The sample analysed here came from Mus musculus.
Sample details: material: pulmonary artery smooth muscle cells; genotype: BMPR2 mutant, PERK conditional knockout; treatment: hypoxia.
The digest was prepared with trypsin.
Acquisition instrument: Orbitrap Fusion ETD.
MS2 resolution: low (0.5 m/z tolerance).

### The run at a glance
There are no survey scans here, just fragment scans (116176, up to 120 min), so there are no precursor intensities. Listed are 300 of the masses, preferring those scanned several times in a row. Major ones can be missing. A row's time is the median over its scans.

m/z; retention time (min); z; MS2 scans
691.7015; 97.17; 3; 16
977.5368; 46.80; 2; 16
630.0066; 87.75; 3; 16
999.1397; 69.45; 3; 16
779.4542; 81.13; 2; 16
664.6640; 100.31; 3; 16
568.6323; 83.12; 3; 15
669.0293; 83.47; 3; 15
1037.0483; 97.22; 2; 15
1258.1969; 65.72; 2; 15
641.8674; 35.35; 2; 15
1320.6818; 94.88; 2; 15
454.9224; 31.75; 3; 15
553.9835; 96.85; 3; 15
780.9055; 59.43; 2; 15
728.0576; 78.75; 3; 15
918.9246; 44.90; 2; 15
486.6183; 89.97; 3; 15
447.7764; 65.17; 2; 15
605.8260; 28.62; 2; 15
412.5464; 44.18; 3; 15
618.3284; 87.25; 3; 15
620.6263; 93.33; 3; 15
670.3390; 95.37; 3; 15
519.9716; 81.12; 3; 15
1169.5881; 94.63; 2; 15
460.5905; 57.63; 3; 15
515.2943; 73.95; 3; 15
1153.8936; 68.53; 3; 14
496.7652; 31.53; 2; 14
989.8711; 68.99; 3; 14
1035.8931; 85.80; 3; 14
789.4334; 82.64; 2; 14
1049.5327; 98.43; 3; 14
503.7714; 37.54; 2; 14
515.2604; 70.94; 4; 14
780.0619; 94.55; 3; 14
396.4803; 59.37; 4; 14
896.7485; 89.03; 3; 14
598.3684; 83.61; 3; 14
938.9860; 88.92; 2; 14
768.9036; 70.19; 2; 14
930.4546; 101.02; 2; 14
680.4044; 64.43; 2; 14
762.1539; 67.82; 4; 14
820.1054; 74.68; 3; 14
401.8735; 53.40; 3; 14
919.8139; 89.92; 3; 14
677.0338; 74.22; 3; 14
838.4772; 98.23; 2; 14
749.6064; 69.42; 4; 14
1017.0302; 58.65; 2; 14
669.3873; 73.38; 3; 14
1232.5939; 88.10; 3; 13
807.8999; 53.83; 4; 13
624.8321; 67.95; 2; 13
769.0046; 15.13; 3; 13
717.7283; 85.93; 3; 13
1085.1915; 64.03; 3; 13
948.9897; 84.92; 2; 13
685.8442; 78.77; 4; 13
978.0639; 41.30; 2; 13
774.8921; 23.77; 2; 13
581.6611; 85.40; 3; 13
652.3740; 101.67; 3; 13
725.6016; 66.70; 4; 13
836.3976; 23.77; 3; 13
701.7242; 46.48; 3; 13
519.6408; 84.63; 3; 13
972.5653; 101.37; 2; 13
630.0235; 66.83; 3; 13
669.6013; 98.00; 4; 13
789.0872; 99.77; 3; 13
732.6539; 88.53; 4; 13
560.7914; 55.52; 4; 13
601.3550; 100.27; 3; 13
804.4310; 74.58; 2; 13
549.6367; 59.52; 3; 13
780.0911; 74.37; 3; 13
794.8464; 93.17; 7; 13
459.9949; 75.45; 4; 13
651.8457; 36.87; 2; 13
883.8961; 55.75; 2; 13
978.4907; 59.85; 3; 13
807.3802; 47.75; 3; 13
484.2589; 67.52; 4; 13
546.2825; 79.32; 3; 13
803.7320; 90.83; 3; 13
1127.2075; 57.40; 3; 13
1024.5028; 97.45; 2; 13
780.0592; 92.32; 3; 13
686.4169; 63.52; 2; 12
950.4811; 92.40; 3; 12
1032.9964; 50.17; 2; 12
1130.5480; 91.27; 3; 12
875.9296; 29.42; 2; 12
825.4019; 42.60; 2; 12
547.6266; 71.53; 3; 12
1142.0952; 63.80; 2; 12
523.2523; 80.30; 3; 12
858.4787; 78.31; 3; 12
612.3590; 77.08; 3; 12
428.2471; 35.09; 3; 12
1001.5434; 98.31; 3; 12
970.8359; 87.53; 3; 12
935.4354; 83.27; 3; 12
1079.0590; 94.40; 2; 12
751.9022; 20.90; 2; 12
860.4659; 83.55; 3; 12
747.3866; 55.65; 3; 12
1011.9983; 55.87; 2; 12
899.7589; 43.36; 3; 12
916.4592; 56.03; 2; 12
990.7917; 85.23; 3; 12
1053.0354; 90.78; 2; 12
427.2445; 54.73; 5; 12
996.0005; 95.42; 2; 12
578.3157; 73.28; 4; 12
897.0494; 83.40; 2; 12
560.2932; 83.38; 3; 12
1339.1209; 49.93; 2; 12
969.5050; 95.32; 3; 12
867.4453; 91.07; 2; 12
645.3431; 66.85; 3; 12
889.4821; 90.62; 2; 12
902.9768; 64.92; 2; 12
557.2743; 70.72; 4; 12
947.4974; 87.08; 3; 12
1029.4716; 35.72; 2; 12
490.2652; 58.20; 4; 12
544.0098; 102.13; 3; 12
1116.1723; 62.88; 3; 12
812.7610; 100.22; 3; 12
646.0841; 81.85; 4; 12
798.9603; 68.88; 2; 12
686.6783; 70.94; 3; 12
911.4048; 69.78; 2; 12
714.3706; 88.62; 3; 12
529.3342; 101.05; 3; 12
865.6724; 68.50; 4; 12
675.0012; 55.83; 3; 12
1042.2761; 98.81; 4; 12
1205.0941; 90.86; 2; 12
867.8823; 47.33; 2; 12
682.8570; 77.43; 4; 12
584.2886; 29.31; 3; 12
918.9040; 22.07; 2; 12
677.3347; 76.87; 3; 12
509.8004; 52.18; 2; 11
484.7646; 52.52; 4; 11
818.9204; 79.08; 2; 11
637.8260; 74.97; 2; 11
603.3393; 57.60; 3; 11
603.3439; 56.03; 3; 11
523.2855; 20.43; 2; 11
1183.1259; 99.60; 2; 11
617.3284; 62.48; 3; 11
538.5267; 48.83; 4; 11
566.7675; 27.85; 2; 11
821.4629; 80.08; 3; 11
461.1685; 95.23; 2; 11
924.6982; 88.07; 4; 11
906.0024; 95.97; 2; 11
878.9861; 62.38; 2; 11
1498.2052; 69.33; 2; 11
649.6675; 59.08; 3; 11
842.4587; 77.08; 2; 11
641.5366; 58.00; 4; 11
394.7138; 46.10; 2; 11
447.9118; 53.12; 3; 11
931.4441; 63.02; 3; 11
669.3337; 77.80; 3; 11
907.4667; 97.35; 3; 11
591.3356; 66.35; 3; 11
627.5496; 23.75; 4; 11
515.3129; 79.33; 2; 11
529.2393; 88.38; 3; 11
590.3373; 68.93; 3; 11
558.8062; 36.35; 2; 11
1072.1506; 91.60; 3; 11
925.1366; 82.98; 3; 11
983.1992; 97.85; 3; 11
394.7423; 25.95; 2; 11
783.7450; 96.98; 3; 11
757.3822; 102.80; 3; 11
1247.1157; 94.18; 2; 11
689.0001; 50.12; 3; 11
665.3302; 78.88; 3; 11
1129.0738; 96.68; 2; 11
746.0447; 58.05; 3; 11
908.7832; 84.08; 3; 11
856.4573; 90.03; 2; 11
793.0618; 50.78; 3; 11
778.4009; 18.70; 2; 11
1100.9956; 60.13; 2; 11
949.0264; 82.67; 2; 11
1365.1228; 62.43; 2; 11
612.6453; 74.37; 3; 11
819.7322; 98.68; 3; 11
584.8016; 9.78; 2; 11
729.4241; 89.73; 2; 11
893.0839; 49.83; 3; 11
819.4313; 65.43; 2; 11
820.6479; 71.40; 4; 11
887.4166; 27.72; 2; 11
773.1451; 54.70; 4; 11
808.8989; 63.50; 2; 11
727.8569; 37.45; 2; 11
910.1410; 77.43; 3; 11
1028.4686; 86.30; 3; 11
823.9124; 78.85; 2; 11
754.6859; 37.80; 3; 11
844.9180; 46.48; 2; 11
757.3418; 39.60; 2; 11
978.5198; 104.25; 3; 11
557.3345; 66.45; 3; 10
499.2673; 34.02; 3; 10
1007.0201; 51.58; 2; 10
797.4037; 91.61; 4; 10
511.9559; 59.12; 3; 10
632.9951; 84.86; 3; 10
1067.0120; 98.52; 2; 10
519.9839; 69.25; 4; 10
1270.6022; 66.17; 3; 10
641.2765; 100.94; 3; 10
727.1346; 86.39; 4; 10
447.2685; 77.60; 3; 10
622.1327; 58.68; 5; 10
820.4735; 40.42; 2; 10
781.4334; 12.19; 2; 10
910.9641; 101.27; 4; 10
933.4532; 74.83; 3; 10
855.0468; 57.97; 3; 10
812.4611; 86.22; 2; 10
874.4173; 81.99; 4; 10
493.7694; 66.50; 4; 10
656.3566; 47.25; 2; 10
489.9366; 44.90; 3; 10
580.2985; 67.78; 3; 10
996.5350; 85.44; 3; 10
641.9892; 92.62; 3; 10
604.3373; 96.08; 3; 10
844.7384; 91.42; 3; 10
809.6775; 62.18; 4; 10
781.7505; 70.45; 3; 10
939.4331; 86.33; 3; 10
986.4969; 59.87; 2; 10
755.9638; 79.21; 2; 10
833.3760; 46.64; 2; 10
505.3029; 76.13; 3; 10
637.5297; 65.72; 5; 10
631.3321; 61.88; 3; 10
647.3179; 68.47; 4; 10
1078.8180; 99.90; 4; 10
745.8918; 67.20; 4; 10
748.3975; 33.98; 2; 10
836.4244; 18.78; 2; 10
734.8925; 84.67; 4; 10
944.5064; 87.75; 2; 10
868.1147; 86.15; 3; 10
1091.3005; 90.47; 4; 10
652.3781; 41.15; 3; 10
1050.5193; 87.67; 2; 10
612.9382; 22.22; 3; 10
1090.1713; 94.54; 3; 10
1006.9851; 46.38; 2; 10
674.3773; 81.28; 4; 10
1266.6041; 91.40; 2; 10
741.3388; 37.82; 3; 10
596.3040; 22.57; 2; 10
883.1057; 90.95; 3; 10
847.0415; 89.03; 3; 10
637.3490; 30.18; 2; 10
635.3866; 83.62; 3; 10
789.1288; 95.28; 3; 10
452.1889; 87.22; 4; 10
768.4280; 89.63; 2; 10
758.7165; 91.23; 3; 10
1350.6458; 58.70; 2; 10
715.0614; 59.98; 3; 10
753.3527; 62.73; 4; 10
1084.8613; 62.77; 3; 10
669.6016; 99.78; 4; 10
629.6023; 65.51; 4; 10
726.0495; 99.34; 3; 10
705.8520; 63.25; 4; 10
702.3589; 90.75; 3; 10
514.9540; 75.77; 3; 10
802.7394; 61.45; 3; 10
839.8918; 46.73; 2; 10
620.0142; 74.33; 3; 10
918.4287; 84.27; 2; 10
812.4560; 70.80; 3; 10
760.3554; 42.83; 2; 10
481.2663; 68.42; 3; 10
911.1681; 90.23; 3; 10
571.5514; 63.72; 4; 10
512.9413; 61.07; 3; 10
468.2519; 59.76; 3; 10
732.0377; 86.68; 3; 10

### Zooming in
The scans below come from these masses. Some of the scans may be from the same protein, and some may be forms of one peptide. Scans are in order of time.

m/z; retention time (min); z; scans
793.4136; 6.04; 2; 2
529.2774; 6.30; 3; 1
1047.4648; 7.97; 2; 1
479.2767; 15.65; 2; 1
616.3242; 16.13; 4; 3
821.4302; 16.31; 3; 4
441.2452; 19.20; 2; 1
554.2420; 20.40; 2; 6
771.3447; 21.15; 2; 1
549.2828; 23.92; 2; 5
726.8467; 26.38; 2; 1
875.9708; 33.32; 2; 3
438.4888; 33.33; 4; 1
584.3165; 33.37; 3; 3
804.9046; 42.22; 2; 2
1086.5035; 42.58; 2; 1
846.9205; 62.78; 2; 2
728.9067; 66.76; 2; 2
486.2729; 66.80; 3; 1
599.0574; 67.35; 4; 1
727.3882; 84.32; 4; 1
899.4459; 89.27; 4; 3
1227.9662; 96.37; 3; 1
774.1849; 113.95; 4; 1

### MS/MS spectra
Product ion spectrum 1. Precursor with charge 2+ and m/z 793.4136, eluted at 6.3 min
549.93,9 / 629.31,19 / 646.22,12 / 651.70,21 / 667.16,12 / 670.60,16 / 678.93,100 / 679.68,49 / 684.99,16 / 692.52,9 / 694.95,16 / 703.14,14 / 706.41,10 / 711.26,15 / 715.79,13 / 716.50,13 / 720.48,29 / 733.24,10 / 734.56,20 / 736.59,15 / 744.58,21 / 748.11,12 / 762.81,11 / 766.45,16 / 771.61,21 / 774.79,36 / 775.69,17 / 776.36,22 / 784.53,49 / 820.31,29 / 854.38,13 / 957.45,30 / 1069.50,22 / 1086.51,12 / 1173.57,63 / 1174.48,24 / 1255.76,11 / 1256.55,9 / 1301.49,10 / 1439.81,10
Fragment annotation:
- y_6, 646.22
- y_7 +S, 733.24
- y_8 +S, 820.31
- y_9 +H, 957.45
- y_10 +E, 1086.51
- y_11 +S, 1173.57
- y_12 +K, 1301.49
- b_6, 629.31
- b_7 +H, 766.45
- b_10 +SSE, 1069.50
- b_13++ +GEL, 684.99
- b_14 +A, 1439.81
- b_14++, 720.48
- parent-H2O++, 784.53
- y_11 13C, 1174.48
Proposed peptide: VGKKSEHSSEGELAK
Est. probability: 0.99
Runners-up: none

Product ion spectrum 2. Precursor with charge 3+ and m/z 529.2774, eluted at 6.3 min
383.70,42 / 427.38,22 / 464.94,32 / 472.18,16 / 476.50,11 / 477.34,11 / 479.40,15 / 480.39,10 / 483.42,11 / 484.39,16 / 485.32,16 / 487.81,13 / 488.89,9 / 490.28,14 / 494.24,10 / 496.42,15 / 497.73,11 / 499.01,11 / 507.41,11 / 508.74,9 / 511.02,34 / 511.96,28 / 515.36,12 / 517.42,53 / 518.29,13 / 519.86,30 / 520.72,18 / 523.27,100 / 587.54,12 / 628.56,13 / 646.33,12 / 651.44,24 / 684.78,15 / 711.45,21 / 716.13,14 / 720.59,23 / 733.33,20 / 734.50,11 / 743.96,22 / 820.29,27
The same neutral mass as scan 1, at another charge and at about the same time. The peaks in common include scan 1's b_13++, b_14++, y_6, y_7 and y_8.
Fragment annotation:
- y_5, 517.42
- y_6 +E, 646.33
- y_7 +S, 733.33
- y_8 +S, 820.29
- y_9++ +H, 479.40
- y_11++ +SE, 587.54
- y_12++ +K, 651.44
- y_14++ +GK, 743.96
- b_7++, 383.70
- b_8++ +S, 427.38
- b_12++, 628.56
- b_13++ +L, 684.78
- b_14++ +A, 720.59
- parent-H2O+++, 523.27
- y_5 13C, 518.29
- y_7 13C, 734.50
Proposed peptide: VGKKSEHSSEGELAK
Est. probability: 0.99
Runners-up: none

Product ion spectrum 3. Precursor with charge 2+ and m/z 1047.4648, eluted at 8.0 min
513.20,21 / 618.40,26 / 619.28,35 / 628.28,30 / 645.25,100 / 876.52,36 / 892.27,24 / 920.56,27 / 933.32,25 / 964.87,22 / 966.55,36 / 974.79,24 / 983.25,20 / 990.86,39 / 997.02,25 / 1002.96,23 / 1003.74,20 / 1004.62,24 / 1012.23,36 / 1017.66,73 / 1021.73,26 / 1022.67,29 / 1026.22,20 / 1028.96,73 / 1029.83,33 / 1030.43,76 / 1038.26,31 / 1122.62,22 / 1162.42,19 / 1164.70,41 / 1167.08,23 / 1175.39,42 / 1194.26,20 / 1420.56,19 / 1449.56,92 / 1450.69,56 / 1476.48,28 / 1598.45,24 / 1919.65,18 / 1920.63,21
Fragment annotation:
- y_5, 618.40
- y_10, 1162.42
- y_13 +SAE, 1449.56
- b_5, 645.25
- b_10, 1175.39
- b_13 +TAE, 1476.48
- b_17, 1919.65
- b_4-NH3, 513.20
- parent-H2O++, 1038.26
- y_13 13C, 1450.69
- b_17 13C, 1920.63
Proposed peptide: RMQNDSAENETAEGEEKR
Est. probability: 0.90
Runners-up: none

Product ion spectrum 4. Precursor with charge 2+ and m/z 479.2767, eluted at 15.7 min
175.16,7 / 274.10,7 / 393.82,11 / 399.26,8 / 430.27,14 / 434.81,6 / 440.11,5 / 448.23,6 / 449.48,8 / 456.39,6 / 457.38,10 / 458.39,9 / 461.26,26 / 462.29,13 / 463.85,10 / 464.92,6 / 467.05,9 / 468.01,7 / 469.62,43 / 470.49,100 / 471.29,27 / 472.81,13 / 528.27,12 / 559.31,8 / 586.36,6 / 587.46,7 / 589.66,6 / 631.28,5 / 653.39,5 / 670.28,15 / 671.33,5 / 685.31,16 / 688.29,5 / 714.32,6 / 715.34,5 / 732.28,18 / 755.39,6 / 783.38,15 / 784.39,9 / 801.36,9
Fragment annotation:
- y_1 +R, 175.16
- y_4 +AAL, 430.27
- y_5 +E, 559.31
- y_6 +E, 688.29
- y_7 +L, 801.36
- b_3 +RLE, 399.26
- b_4 +E, 528.27
- b_6 +AA, 670.28
- b_7 +L, 783.38
- b_6-NH3, 653.39
- a_7, 755.39
- parent-H2O++, 470.49
Proposed peptide: RLEEAALR
Est. probability: 0.95
Runners-up: none

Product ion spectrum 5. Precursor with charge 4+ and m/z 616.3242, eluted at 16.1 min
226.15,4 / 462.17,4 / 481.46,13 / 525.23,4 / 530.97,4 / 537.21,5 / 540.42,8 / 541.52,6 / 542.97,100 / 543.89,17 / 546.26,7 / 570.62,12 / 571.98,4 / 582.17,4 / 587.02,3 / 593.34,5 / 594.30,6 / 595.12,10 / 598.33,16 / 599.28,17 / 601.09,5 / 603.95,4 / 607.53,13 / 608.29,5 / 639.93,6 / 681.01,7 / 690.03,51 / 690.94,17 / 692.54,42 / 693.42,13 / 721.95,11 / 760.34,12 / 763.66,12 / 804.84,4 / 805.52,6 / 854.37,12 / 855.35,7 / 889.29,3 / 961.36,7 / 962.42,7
Fragment annotation:
- y_5, 546.26
- y_10++, 542.97
- y_13++ +PSD, 692.54
- y_15++ +PK, 804.84
- y_17++ +PA, 889.29
- y_21+++, 721.95
- y_22+++ +D, 760.34
- b_6, 599.28
- b_9 +SPA, 854.37
- b_11++ +PK, 540.42
- b_14++ +PSD, 690.03
- b_23+++, 763.66
- b_9 13C, 855.35
Proposed peptide: SPDGNKSPAPKPSDLRPGDVSGKR
Est. probability: 0.90
Runners-up: none

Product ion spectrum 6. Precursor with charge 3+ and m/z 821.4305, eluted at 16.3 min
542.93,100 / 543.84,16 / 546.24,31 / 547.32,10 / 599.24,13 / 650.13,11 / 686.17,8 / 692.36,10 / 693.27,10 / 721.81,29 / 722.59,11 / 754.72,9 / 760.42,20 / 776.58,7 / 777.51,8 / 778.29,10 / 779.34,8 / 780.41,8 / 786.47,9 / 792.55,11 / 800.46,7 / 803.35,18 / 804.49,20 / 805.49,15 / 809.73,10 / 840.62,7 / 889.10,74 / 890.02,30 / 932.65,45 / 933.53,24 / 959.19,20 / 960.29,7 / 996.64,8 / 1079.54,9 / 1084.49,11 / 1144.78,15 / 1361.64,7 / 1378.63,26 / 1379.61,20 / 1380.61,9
The same neutral mass as scan 5, at another charge and at about the same time. Recurring here: scan 5's b_6, y_5, y_10++, y_13++, y_17++ and y_21+++.
Fragment annotation:
- y_5, 546.24
- y_10, 1084.49
- y_10++, 542.93
- y_13++ +PSD, 692.36
- y_16++ +APK, 840.62
- y_17++ +P, 889.10
- y_18++ +S, 932.65
- y_19++ +K, 996.64
- y_21+++ +GN, 721.81
- y_23+++ +PD, 792.55
- b_6, 599.24
- b_7 +S, 686.17
- b_11, 1079.54
- b_14 +PSD, 1378.63
- b_19++, 959.19
- b_23++, 1144.78
- b_14-NH3, 1361.64
- y_5 13C, 547.32
- b_14 13C, 1379.61
Proposed peptide: SPDGNKSPAPKPSDLRPGDVSGKR
Est. probability: 0.90
Runners-up: none

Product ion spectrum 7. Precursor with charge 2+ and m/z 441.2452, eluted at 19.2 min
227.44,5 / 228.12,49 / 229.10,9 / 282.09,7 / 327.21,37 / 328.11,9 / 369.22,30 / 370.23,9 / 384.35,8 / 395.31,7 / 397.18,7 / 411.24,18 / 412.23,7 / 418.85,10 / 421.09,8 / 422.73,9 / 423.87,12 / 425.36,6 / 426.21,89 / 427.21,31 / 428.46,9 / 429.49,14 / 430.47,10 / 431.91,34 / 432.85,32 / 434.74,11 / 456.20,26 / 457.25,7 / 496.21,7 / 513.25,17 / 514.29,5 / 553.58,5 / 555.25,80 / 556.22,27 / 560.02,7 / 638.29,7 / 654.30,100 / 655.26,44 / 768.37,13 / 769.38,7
Fragment annotation:
- y_3 +PPR, 369.22
- y_4 +G, 426.21
- y_5 +E, 555.25
- y_6 +V, 654.30
- y_7 +N, 768.37
- b_2 +IN, 228.12
- b_3 +V, 327.21
- b_4 +E, 456.20
- b_5 +G, 513.25
- b_5-NH3, 496.21
- parent-H2O++, 431.91
- y_3 13C, 370.23
- y_4 13C, 427.21
- b_4 13C, 457.25
- b_5 13C, 514.29
- y_5 13C, 556.22
- y_6 13C, 655.26
- y_7 13C, 769.38
Proposed peptide: INVEGPPR
Est. probability: 0.99
Runners-up: none

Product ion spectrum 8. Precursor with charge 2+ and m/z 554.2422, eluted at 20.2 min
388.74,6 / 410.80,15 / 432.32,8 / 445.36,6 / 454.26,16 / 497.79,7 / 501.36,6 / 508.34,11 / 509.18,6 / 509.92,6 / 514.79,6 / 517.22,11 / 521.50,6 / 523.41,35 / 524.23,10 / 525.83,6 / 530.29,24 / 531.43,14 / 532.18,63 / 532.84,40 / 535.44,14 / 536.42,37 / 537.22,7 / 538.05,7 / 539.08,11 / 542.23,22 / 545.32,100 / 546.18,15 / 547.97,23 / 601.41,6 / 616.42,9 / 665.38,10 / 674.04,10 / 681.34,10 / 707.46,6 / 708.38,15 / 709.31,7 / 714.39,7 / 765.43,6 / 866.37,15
Fragment annotation: no ion series assigned
Proposed peptide: unknown

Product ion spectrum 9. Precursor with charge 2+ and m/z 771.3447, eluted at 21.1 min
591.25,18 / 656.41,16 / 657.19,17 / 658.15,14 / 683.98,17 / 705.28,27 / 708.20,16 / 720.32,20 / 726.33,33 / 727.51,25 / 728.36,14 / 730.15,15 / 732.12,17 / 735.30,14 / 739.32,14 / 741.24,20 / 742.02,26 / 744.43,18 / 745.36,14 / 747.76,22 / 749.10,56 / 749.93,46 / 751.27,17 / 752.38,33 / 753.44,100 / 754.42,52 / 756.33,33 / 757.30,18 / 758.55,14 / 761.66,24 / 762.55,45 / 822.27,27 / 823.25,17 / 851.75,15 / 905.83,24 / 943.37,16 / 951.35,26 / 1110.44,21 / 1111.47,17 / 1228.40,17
Fragment annotation:
- y_6, 751.27
- y_7 +A, 822.27
- y_8 +E, 951.35
- b_5, 591.25
- b_6 +E, 720.32
- b_10, 1110.44
- parent-H2O++, 762.55
- y_7 13C, 823.25
- b_10 13C, 1111.47
Proposed peptide: TGRFEEASTMPC(cam)R
Est. probability: 0.90
Runners-up: none

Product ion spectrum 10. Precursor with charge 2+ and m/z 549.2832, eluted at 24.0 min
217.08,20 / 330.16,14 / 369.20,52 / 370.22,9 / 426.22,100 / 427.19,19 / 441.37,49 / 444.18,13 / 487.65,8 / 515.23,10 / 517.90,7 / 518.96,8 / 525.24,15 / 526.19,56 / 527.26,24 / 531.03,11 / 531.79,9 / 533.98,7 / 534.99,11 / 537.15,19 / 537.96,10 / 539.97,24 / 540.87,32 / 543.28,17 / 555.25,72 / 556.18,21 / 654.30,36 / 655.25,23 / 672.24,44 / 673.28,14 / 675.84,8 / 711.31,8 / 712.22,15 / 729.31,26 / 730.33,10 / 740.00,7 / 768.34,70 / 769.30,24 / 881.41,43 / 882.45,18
Against scan 7, this peptide measures about 216.08 Da heavier. Shared peaks include that scan's y_3, y_4, y_5, y_6 and y_7. Moved by the same mass: scan 7's b_2 to 444.18 (b_4 here), b_3 to 543.28 (b_5 here), b_4 to 672.24 (b_6 here), b_5 to 729.31 (b_7 here).
Fragment annotation:
- y_3 +PPR, 369.20
- y_4 +G, 426.22
- y_5 +E, 555.25
- y_6 +V, 654.30
- y_7 +N, 768.34
- y_8 +I, 881.41
- y_8++, 441.37
- b_2 +SE, 217.08
- b_3 +I, 330.16
- b_4 +N, 444.18
- b_5 +V, 543.28
- b_6 +E, 672.24
- b_7 +G, 729.31
- b_5-H2O, 525.24
- b_5-NH3, 526.19
- b_7-H2O, 711.31
- b_7-NH3, 712.22
- a_5, 515.23
- y_3 13C, 370.22
- b_5-NH3 13C, 527.26
- y_5 13C, 556.18
- b_6 13C, 673.28
- b_7 13C, 730.33
- y_7 13C, 769.30
- y_8 13C, 882.45
Proposed peptide: SEINVEGPPR
Est. probability: 0.99
Runners-up: none

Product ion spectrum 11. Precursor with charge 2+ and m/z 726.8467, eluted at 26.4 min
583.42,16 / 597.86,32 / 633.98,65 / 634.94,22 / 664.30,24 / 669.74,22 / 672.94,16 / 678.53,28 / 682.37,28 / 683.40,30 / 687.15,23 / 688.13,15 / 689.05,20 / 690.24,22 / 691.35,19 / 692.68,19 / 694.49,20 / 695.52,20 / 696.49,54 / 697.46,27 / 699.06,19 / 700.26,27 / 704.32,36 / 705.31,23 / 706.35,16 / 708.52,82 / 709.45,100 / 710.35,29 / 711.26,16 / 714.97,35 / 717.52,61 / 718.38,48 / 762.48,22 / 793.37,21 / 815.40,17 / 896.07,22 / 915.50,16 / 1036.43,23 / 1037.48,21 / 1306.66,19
Fragment annotation:
- y_5, 664.30
- y_6 +E, 793.37
- y_8 +NE, 1036.43
- y_9++ +E, 583.42
- y_10++ +T, 633.98
- b_11, 1306.66
- parent-H2O++, 717.52
Proposed peptide: GETENEEFEKLK
Est. probability: 0.99
Runners-up: none

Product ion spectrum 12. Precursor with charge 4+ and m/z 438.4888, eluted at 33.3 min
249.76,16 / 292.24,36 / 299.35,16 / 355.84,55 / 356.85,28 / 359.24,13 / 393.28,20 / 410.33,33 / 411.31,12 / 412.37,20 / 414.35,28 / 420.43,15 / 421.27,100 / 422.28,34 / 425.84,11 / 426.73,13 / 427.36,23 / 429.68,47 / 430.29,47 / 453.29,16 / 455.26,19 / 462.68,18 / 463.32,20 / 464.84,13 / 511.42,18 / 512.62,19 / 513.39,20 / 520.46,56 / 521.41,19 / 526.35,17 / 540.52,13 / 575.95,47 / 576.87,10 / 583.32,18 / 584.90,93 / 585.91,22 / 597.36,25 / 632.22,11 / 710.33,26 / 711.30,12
Fragment annotation:
- y_4++, 249.76
- y_6 +PD, 710.33
- y_6++, 355.84
- y_7++ +L, 412.37
- y_8++ +T, 462.68
- y_9++ +D, 520.46
- y_10++ +E, 584.90
- b_5, 455.26
- b_6 +Q, 583.32
- b_6++, 292.24
- b_8++ +ED, 414.35
- y_6 13C, 711.30
Proposed peptide: GGKVLQEDTLPDLHTK
Est. probability: 0.90
Runners-up: none

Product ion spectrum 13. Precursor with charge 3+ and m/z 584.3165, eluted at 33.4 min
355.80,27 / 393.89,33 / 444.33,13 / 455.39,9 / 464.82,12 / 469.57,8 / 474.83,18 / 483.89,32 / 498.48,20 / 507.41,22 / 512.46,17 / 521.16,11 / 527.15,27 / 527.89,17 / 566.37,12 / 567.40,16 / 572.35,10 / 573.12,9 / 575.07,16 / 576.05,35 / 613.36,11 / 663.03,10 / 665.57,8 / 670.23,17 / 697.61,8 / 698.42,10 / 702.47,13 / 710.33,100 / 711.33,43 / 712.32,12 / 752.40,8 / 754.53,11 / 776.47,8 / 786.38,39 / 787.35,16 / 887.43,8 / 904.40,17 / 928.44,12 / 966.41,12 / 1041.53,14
The same neutral mass as scan 12, in a different charge state and at about the same time. Recurring here: that scan's b_5, y_6 and y_6++.
Fragment annotation:
- y_5, 613.36
- y_6 +P, 710.33
- y_6++, 355.80
- b_5, 455.39
- b_9, 928.44
- b_9++, 464.82
- b_10 +L, 1041.53
- b_10++, 521.16
- b_14++, 752.40
- y_6 13C, 711.33
Proposed peptide: GGKVLQEDTLPDLHTK
Est. probability: 0.99
Runners-up: none

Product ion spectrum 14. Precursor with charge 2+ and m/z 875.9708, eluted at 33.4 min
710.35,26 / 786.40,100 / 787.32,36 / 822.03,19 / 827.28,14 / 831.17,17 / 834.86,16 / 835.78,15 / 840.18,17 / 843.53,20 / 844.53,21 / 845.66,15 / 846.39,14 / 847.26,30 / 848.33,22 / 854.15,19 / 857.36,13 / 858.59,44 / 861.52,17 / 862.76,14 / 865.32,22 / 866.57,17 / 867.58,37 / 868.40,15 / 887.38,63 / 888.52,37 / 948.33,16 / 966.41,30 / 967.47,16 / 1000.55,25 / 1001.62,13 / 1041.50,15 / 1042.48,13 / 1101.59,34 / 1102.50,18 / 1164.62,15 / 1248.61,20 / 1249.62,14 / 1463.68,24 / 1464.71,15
Fragment annotation:
- y_6, 710.35
- b_8, 827.28
- b_10 +TL, 1041.50
Proposed peptide: GGKVLQEDTLPDLHTK
Est. probability: 0.60
Runners-up: none

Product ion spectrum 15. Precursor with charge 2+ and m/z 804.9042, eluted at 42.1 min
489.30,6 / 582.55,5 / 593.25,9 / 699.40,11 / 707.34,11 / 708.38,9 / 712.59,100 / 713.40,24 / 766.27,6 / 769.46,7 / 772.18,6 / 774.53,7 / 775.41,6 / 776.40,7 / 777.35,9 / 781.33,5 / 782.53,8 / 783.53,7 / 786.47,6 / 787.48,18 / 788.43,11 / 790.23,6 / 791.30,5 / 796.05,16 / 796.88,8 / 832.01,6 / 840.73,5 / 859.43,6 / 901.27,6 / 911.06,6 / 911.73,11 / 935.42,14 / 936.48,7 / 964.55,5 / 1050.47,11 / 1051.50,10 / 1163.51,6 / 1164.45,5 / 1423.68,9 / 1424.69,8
Fragment annotation:
- y_6, 707.34
- y_8 +EV, 935.42
- y_9 +D, 1050.47
- y_10 +I, 1163.51
- y_10++, 582.55
- y_12 +PY, 1423.68
- y_12++, 712.59
- y_13++ +Q, 776.40
- b_7-NH3, 786.47
- parent-H2O++, 796.05
- y_8 13C, 936.48
- y_10 13C, 1164.45
- y_12 13C, 1424.69
Proposed peptide: GQPYIDEVGAFKER
Est. probability: 0.90
Runners-up: none

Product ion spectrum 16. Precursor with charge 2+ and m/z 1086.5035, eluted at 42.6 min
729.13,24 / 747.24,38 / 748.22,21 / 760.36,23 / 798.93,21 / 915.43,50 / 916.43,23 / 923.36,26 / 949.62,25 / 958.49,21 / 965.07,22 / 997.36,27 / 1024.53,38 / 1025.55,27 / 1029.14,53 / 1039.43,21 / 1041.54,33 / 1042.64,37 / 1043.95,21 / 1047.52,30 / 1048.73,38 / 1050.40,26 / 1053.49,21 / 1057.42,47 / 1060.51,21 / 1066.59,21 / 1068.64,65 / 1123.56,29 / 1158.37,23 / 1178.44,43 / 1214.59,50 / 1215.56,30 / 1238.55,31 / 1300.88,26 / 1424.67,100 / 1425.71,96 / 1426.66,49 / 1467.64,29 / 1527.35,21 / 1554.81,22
Fragment annotation:
- y_6, 760.36
- y_7 +Y, 923.36
- y_8 +T, 1024.53
- y_9 +V, 1123.56
- y_10 +D, 1238.55
- y_12 +TQ, 1467.64
- y_13++ +E, 798.93
- y_17++, 1029.14
- y_8 13C, 1025.55
Proposed peptide: DTAC(cam)KETQDVTYAQLC(cam)IR
Est. probability: 0.90
Runners-up: none

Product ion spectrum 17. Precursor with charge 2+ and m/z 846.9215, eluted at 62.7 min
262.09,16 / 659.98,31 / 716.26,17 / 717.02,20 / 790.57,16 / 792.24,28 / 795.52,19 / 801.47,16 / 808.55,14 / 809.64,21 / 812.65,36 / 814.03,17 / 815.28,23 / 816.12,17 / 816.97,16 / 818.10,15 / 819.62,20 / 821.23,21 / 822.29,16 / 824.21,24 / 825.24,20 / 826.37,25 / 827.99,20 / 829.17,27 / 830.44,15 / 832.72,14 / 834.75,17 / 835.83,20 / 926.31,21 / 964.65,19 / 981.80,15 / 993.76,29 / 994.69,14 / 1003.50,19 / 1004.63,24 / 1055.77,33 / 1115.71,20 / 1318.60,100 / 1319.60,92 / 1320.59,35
Fragment annotation:
- y_7, 801.47
- y_9 +TT, 1003.50
- y_12 +PSM, 1318.60
- y_12++, 659.98
- b_2 +FN, 262.09
- y_12 13C, 1319.60
Proposed peptide: FNIPSMTTSYAGIYK
Est. probability: 0.90
Runners-up: none

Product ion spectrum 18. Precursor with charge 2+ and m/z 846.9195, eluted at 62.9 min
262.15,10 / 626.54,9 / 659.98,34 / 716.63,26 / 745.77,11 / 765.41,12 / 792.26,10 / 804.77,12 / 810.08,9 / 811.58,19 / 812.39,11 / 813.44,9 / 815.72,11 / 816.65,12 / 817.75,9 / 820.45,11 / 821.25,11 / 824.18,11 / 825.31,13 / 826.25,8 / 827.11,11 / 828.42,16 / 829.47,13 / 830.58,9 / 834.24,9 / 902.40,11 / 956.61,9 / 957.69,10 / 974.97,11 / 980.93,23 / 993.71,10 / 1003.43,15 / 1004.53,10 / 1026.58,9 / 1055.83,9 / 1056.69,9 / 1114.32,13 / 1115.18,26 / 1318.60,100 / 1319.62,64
Same precursor as scan 17 and at about the same time. Shared peaks include that scan's b_2, y_9, y_12 and y_12++.
Fragment annotation:
- y_8, 902.40
- y_9 +T, 1003.43
- y_12 +PSM, 1318.60
- y_12++, 659.98
- y_13++ +I, 716.63
- b_2 +FN, 262.15
- y_9 13C, 1004.53
- y_12 13C, 1319.62
Proposed peptide: FNIPSMTTSYAGIYK
Est. probability: 0.90
Runners-up: none

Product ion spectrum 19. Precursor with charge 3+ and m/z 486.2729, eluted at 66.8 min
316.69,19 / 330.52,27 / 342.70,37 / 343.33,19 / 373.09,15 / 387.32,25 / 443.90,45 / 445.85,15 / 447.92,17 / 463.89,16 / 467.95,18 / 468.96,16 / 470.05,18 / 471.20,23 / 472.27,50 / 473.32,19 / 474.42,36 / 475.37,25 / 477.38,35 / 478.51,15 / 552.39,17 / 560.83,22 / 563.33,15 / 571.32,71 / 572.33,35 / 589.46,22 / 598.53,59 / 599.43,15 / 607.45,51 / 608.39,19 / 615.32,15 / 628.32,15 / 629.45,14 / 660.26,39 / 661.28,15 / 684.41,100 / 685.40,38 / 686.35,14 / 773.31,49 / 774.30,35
Fragment annotation:
- y_4, 472.27
- y_5 +V, 571.32
- y_6 +I, 684.41
- y_6++, 342.70
- y_8++ +PI, 447.92
- y_11++ +VDS, 598.53
- b_5, 563.33
- b_6 +P, 660.26
- b_7 +I, 773.31
- b_7++, 387.32
- b_8++ +I, 443.90
- b_11++ +VDI, 607.45
- y_4 13C, 473.32
- y_5 13C, 572.33
- b_6 13C, 661.28
- y_6 13C, 685.40
Proposed peptide: NFVDSPIIVDIPK
Est. probability: 0.99
Runners-up: none

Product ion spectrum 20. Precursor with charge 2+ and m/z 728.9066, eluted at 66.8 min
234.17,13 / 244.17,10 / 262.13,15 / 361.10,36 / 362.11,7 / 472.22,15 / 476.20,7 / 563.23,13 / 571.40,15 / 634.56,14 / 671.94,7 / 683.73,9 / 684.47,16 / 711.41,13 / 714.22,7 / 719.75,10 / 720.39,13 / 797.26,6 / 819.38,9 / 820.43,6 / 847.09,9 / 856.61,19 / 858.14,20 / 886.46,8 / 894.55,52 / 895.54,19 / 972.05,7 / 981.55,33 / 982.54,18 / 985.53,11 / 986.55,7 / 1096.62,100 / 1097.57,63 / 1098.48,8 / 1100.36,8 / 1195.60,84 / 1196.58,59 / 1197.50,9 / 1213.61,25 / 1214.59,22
Same neutral mass as scan 19, in a different charge state and at about the same time. Shared peaks include scan 19's b_5, y_4, y_5 and y_6.
Fragment annotation:
- y_2 +PK, 244.17
- y_4 +DI, 472.22
- y_5 +V, 571.40
- y_6 +I, 684.47
- y_8 +PI, 894.55
- y_9 +S, 981.55
- y_10 +D, 1096.62
- y_11 +V, 1195.60
- y_12++ +F, 671.94
- b_2 +NF, 262.13
- b_3 +V, 361.10
- b_4 +D, 476.20
- b_5 +S, 563.23
- b_8 +PII, 886.46
- b_9 +V, 985.53
- b_11 +DI, 1213.61
- a_2, 234.17
- parent-H2O++, 719.75
- b_3 13C, 362.11
- y_8 13C, 895.54
- y_9 13C, 982.54
- b_9 13C, 986.55
- y_10 13C, 1097.57
- y_11 13C, 1196.58
- b_11 13C, 1214.59
Proposed peptide: NFVDSPIIVDIPK
Est. probability: 0.99
Runners-up: none

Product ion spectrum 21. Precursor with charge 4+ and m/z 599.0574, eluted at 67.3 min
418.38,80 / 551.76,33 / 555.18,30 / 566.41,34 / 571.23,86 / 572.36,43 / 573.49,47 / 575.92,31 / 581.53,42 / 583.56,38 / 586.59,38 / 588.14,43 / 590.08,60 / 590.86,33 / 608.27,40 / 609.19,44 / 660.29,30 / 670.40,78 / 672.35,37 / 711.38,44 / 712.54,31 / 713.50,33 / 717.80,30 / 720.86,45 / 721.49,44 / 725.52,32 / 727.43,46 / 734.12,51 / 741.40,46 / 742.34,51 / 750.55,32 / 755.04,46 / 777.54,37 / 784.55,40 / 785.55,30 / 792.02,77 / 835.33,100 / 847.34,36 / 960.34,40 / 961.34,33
Fragment annotation:
- y_5, 670.40
- y_6 +A, 741.40
- y_11++, 720.86
- y_12++ +I, 777.54
- y_13++ +D, 835.33
- b_6, 571.23
- b_14++, 734.12
- b_6 13C, 572.36
Proposed peptide: GSLKGQPGDIFHQTWANYFVK
Est. probability: 0.99
Runners-up: none

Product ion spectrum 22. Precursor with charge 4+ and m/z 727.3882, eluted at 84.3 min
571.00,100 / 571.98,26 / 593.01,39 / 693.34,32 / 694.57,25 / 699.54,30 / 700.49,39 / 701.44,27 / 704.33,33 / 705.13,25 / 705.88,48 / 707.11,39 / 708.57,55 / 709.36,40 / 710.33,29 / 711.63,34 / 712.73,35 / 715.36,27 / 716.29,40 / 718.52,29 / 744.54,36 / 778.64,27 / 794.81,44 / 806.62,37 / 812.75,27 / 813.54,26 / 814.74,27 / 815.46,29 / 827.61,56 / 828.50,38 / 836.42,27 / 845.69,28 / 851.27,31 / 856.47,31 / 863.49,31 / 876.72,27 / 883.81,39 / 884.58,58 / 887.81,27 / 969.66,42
Fragment annotation:
- y_6, 700.49
- y_14++, 814.74
- b_14++, 827.61
Proposed peptide: YFLDNLDKLGVPDYIPSQQDILLAR
Est. probability: 0.90
Runners-up: none

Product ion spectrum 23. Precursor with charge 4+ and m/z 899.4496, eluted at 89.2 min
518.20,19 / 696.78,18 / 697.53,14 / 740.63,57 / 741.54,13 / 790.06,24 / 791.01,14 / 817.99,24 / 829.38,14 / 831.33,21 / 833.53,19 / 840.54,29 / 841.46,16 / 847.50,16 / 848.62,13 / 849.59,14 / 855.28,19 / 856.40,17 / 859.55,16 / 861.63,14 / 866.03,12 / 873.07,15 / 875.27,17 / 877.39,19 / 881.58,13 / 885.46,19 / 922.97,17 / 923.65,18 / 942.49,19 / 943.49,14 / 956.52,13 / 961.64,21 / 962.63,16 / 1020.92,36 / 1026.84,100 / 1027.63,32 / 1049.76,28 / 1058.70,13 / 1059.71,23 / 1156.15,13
Fragment annotation:
- y_6, 875.27
- y_12++, 740.63
- y_13++ +V, 790.06
- y_14++ +T, 840.54
- y_16++ +LE, 961.64
- y_21+++, 817.99
- y_24+++ +ISD, 922.97
- y_27+++ +PLT, 1026.84
- y_28+++ +V, 1059.71
- b_5, 518.20
- b_8 +PLT, 829.38
- b_9 +I, 942.49
- b_20++, 1058.70
- b_9 13C, 943.49
Proposed peptide: SSEDVPLTISDPDLGFLETVSPGYSIHTYLWR
Est. probability: 0.90
Runners-up: none

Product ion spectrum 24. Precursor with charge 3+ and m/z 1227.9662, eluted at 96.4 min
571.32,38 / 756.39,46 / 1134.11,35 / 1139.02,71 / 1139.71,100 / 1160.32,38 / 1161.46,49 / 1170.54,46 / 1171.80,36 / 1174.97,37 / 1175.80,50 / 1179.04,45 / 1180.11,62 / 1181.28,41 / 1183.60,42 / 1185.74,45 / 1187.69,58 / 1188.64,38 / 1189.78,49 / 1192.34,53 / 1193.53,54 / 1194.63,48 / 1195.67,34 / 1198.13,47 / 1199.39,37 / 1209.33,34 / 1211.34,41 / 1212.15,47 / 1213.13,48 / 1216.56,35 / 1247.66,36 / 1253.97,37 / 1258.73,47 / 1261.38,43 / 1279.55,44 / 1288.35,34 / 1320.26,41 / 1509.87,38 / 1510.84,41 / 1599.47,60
Fragment annotation: no ion series assigned
Proposed peptide: no reliable match

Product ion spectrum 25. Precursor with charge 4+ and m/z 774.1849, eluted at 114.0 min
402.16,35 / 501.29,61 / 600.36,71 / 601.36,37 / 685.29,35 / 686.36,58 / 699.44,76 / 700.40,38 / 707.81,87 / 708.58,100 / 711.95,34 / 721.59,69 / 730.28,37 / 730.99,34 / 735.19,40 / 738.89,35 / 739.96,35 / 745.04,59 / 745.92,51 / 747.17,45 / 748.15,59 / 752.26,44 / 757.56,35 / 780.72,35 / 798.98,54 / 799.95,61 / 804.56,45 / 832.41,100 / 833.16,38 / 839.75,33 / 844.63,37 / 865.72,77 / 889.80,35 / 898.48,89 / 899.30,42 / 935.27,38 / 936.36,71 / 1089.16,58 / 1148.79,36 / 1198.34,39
Fragment annotation:
- y_3 +LNR, 402.16
- y_4 +V, 501.29
- y_5 +V, 600.36
- y_6 +V, 699.44
- y_15++, 804.56
- y_17++ +VA, 889.80
- b_8, 757.56
- b_18++, 935.27
- b_23++, 1148.79
- b_24++ +V, 1198.34
- y_6 13C, 700.40
Proposed peptide: VALVASESTDLETVALLRPDGSAVVVVLNR
Est. probability: 0.90
Runners-up: none

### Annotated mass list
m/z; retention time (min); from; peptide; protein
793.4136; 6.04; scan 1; VGKKSEHSSEGELAK; Bsg
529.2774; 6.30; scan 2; VGKKSEHSSEGELAK; Bsg
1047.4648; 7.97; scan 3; RMQNDSAENETAEGEEKR; Cald1
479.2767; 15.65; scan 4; RLEEAALR; Ccdc47
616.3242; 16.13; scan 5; SPDGNKSPAPKPSDLRPGDVSGKR; Cald1
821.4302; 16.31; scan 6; SPDGNKSPAPKPSDLRPGDVSGKR; Cald1
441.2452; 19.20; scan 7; INVEGPPR; Bsg
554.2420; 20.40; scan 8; unknown; -
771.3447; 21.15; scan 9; TGRFEEASTMPC(cam)R; Tbl2
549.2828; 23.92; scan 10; SEINVEGPPR; Bsg
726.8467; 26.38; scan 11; GETENEEFEKLK; Cald1
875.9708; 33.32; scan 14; GGKVLQEDTLPDLHTK (uncertain); Bsg, if the peptide is right
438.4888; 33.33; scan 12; GGKVLQEDTLPDLHTK; Bsg
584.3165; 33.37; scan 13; GGKVLQEDTLPDLHTK; Bsg
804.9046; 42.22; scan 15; GQPYIDEVGAFKER; Mpz
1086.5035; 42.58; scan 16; DTAC(cam)KETQDVTYAQLC(cam)IR; Lilrb4a
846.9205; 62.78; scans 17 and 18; FNIPSMTTSYAGIYK; Lilrb4a
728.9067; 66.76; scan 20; NFVDSPIIVDIPK; Gba1
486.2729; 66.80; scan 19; NFVDSPIIVDIPK; Gba1
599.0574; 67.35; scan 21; GSLKGQPGDIFHQTWANYFVK; Gba1
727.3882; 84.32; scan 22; YFLDNLDKLGVPDYIPSQQDILLAR; Gna13
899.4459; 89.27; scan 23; SSEDVPLTISDPDLGFLETVSPGYSIHTYLWR; Gba1
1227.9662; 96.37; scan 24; unknown; -
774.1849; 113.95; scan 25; VALVASESTDLETVALLRPDGSAVVVVLNR; Gba1

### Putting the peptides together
- Scans 1, 2, 7, 10, 12 and 13: 4 peptides of Basigin (Bsg, P18572). These scans cover residues 174-189, 213-222 and 225-239 of its 389 residues. Scan 14 may belong here too.
- Scans 3, 5, 6 and 11: 3 peptides of Caldesmon 1 (Cald1, E9QA16). These scans cover residues 136-153, 288-299 and 496-519 of its 536 residues.
- Scans 16, 17 and 18: 2 peptides of Leukocyte immunoglobulin-like receptor subfamily B member 4A (Lilrb4a, Q64281). These scans cover residues 83-97 and 311-328 of its 335 residues.
- Scans 19, 20, 21, 23 and 25: 4 peptides of Lysosomal acid glucosylceramidase (Gba1, P17439). These scans cover residues 214-234, 414-426 and 452-513 of its 515 residues.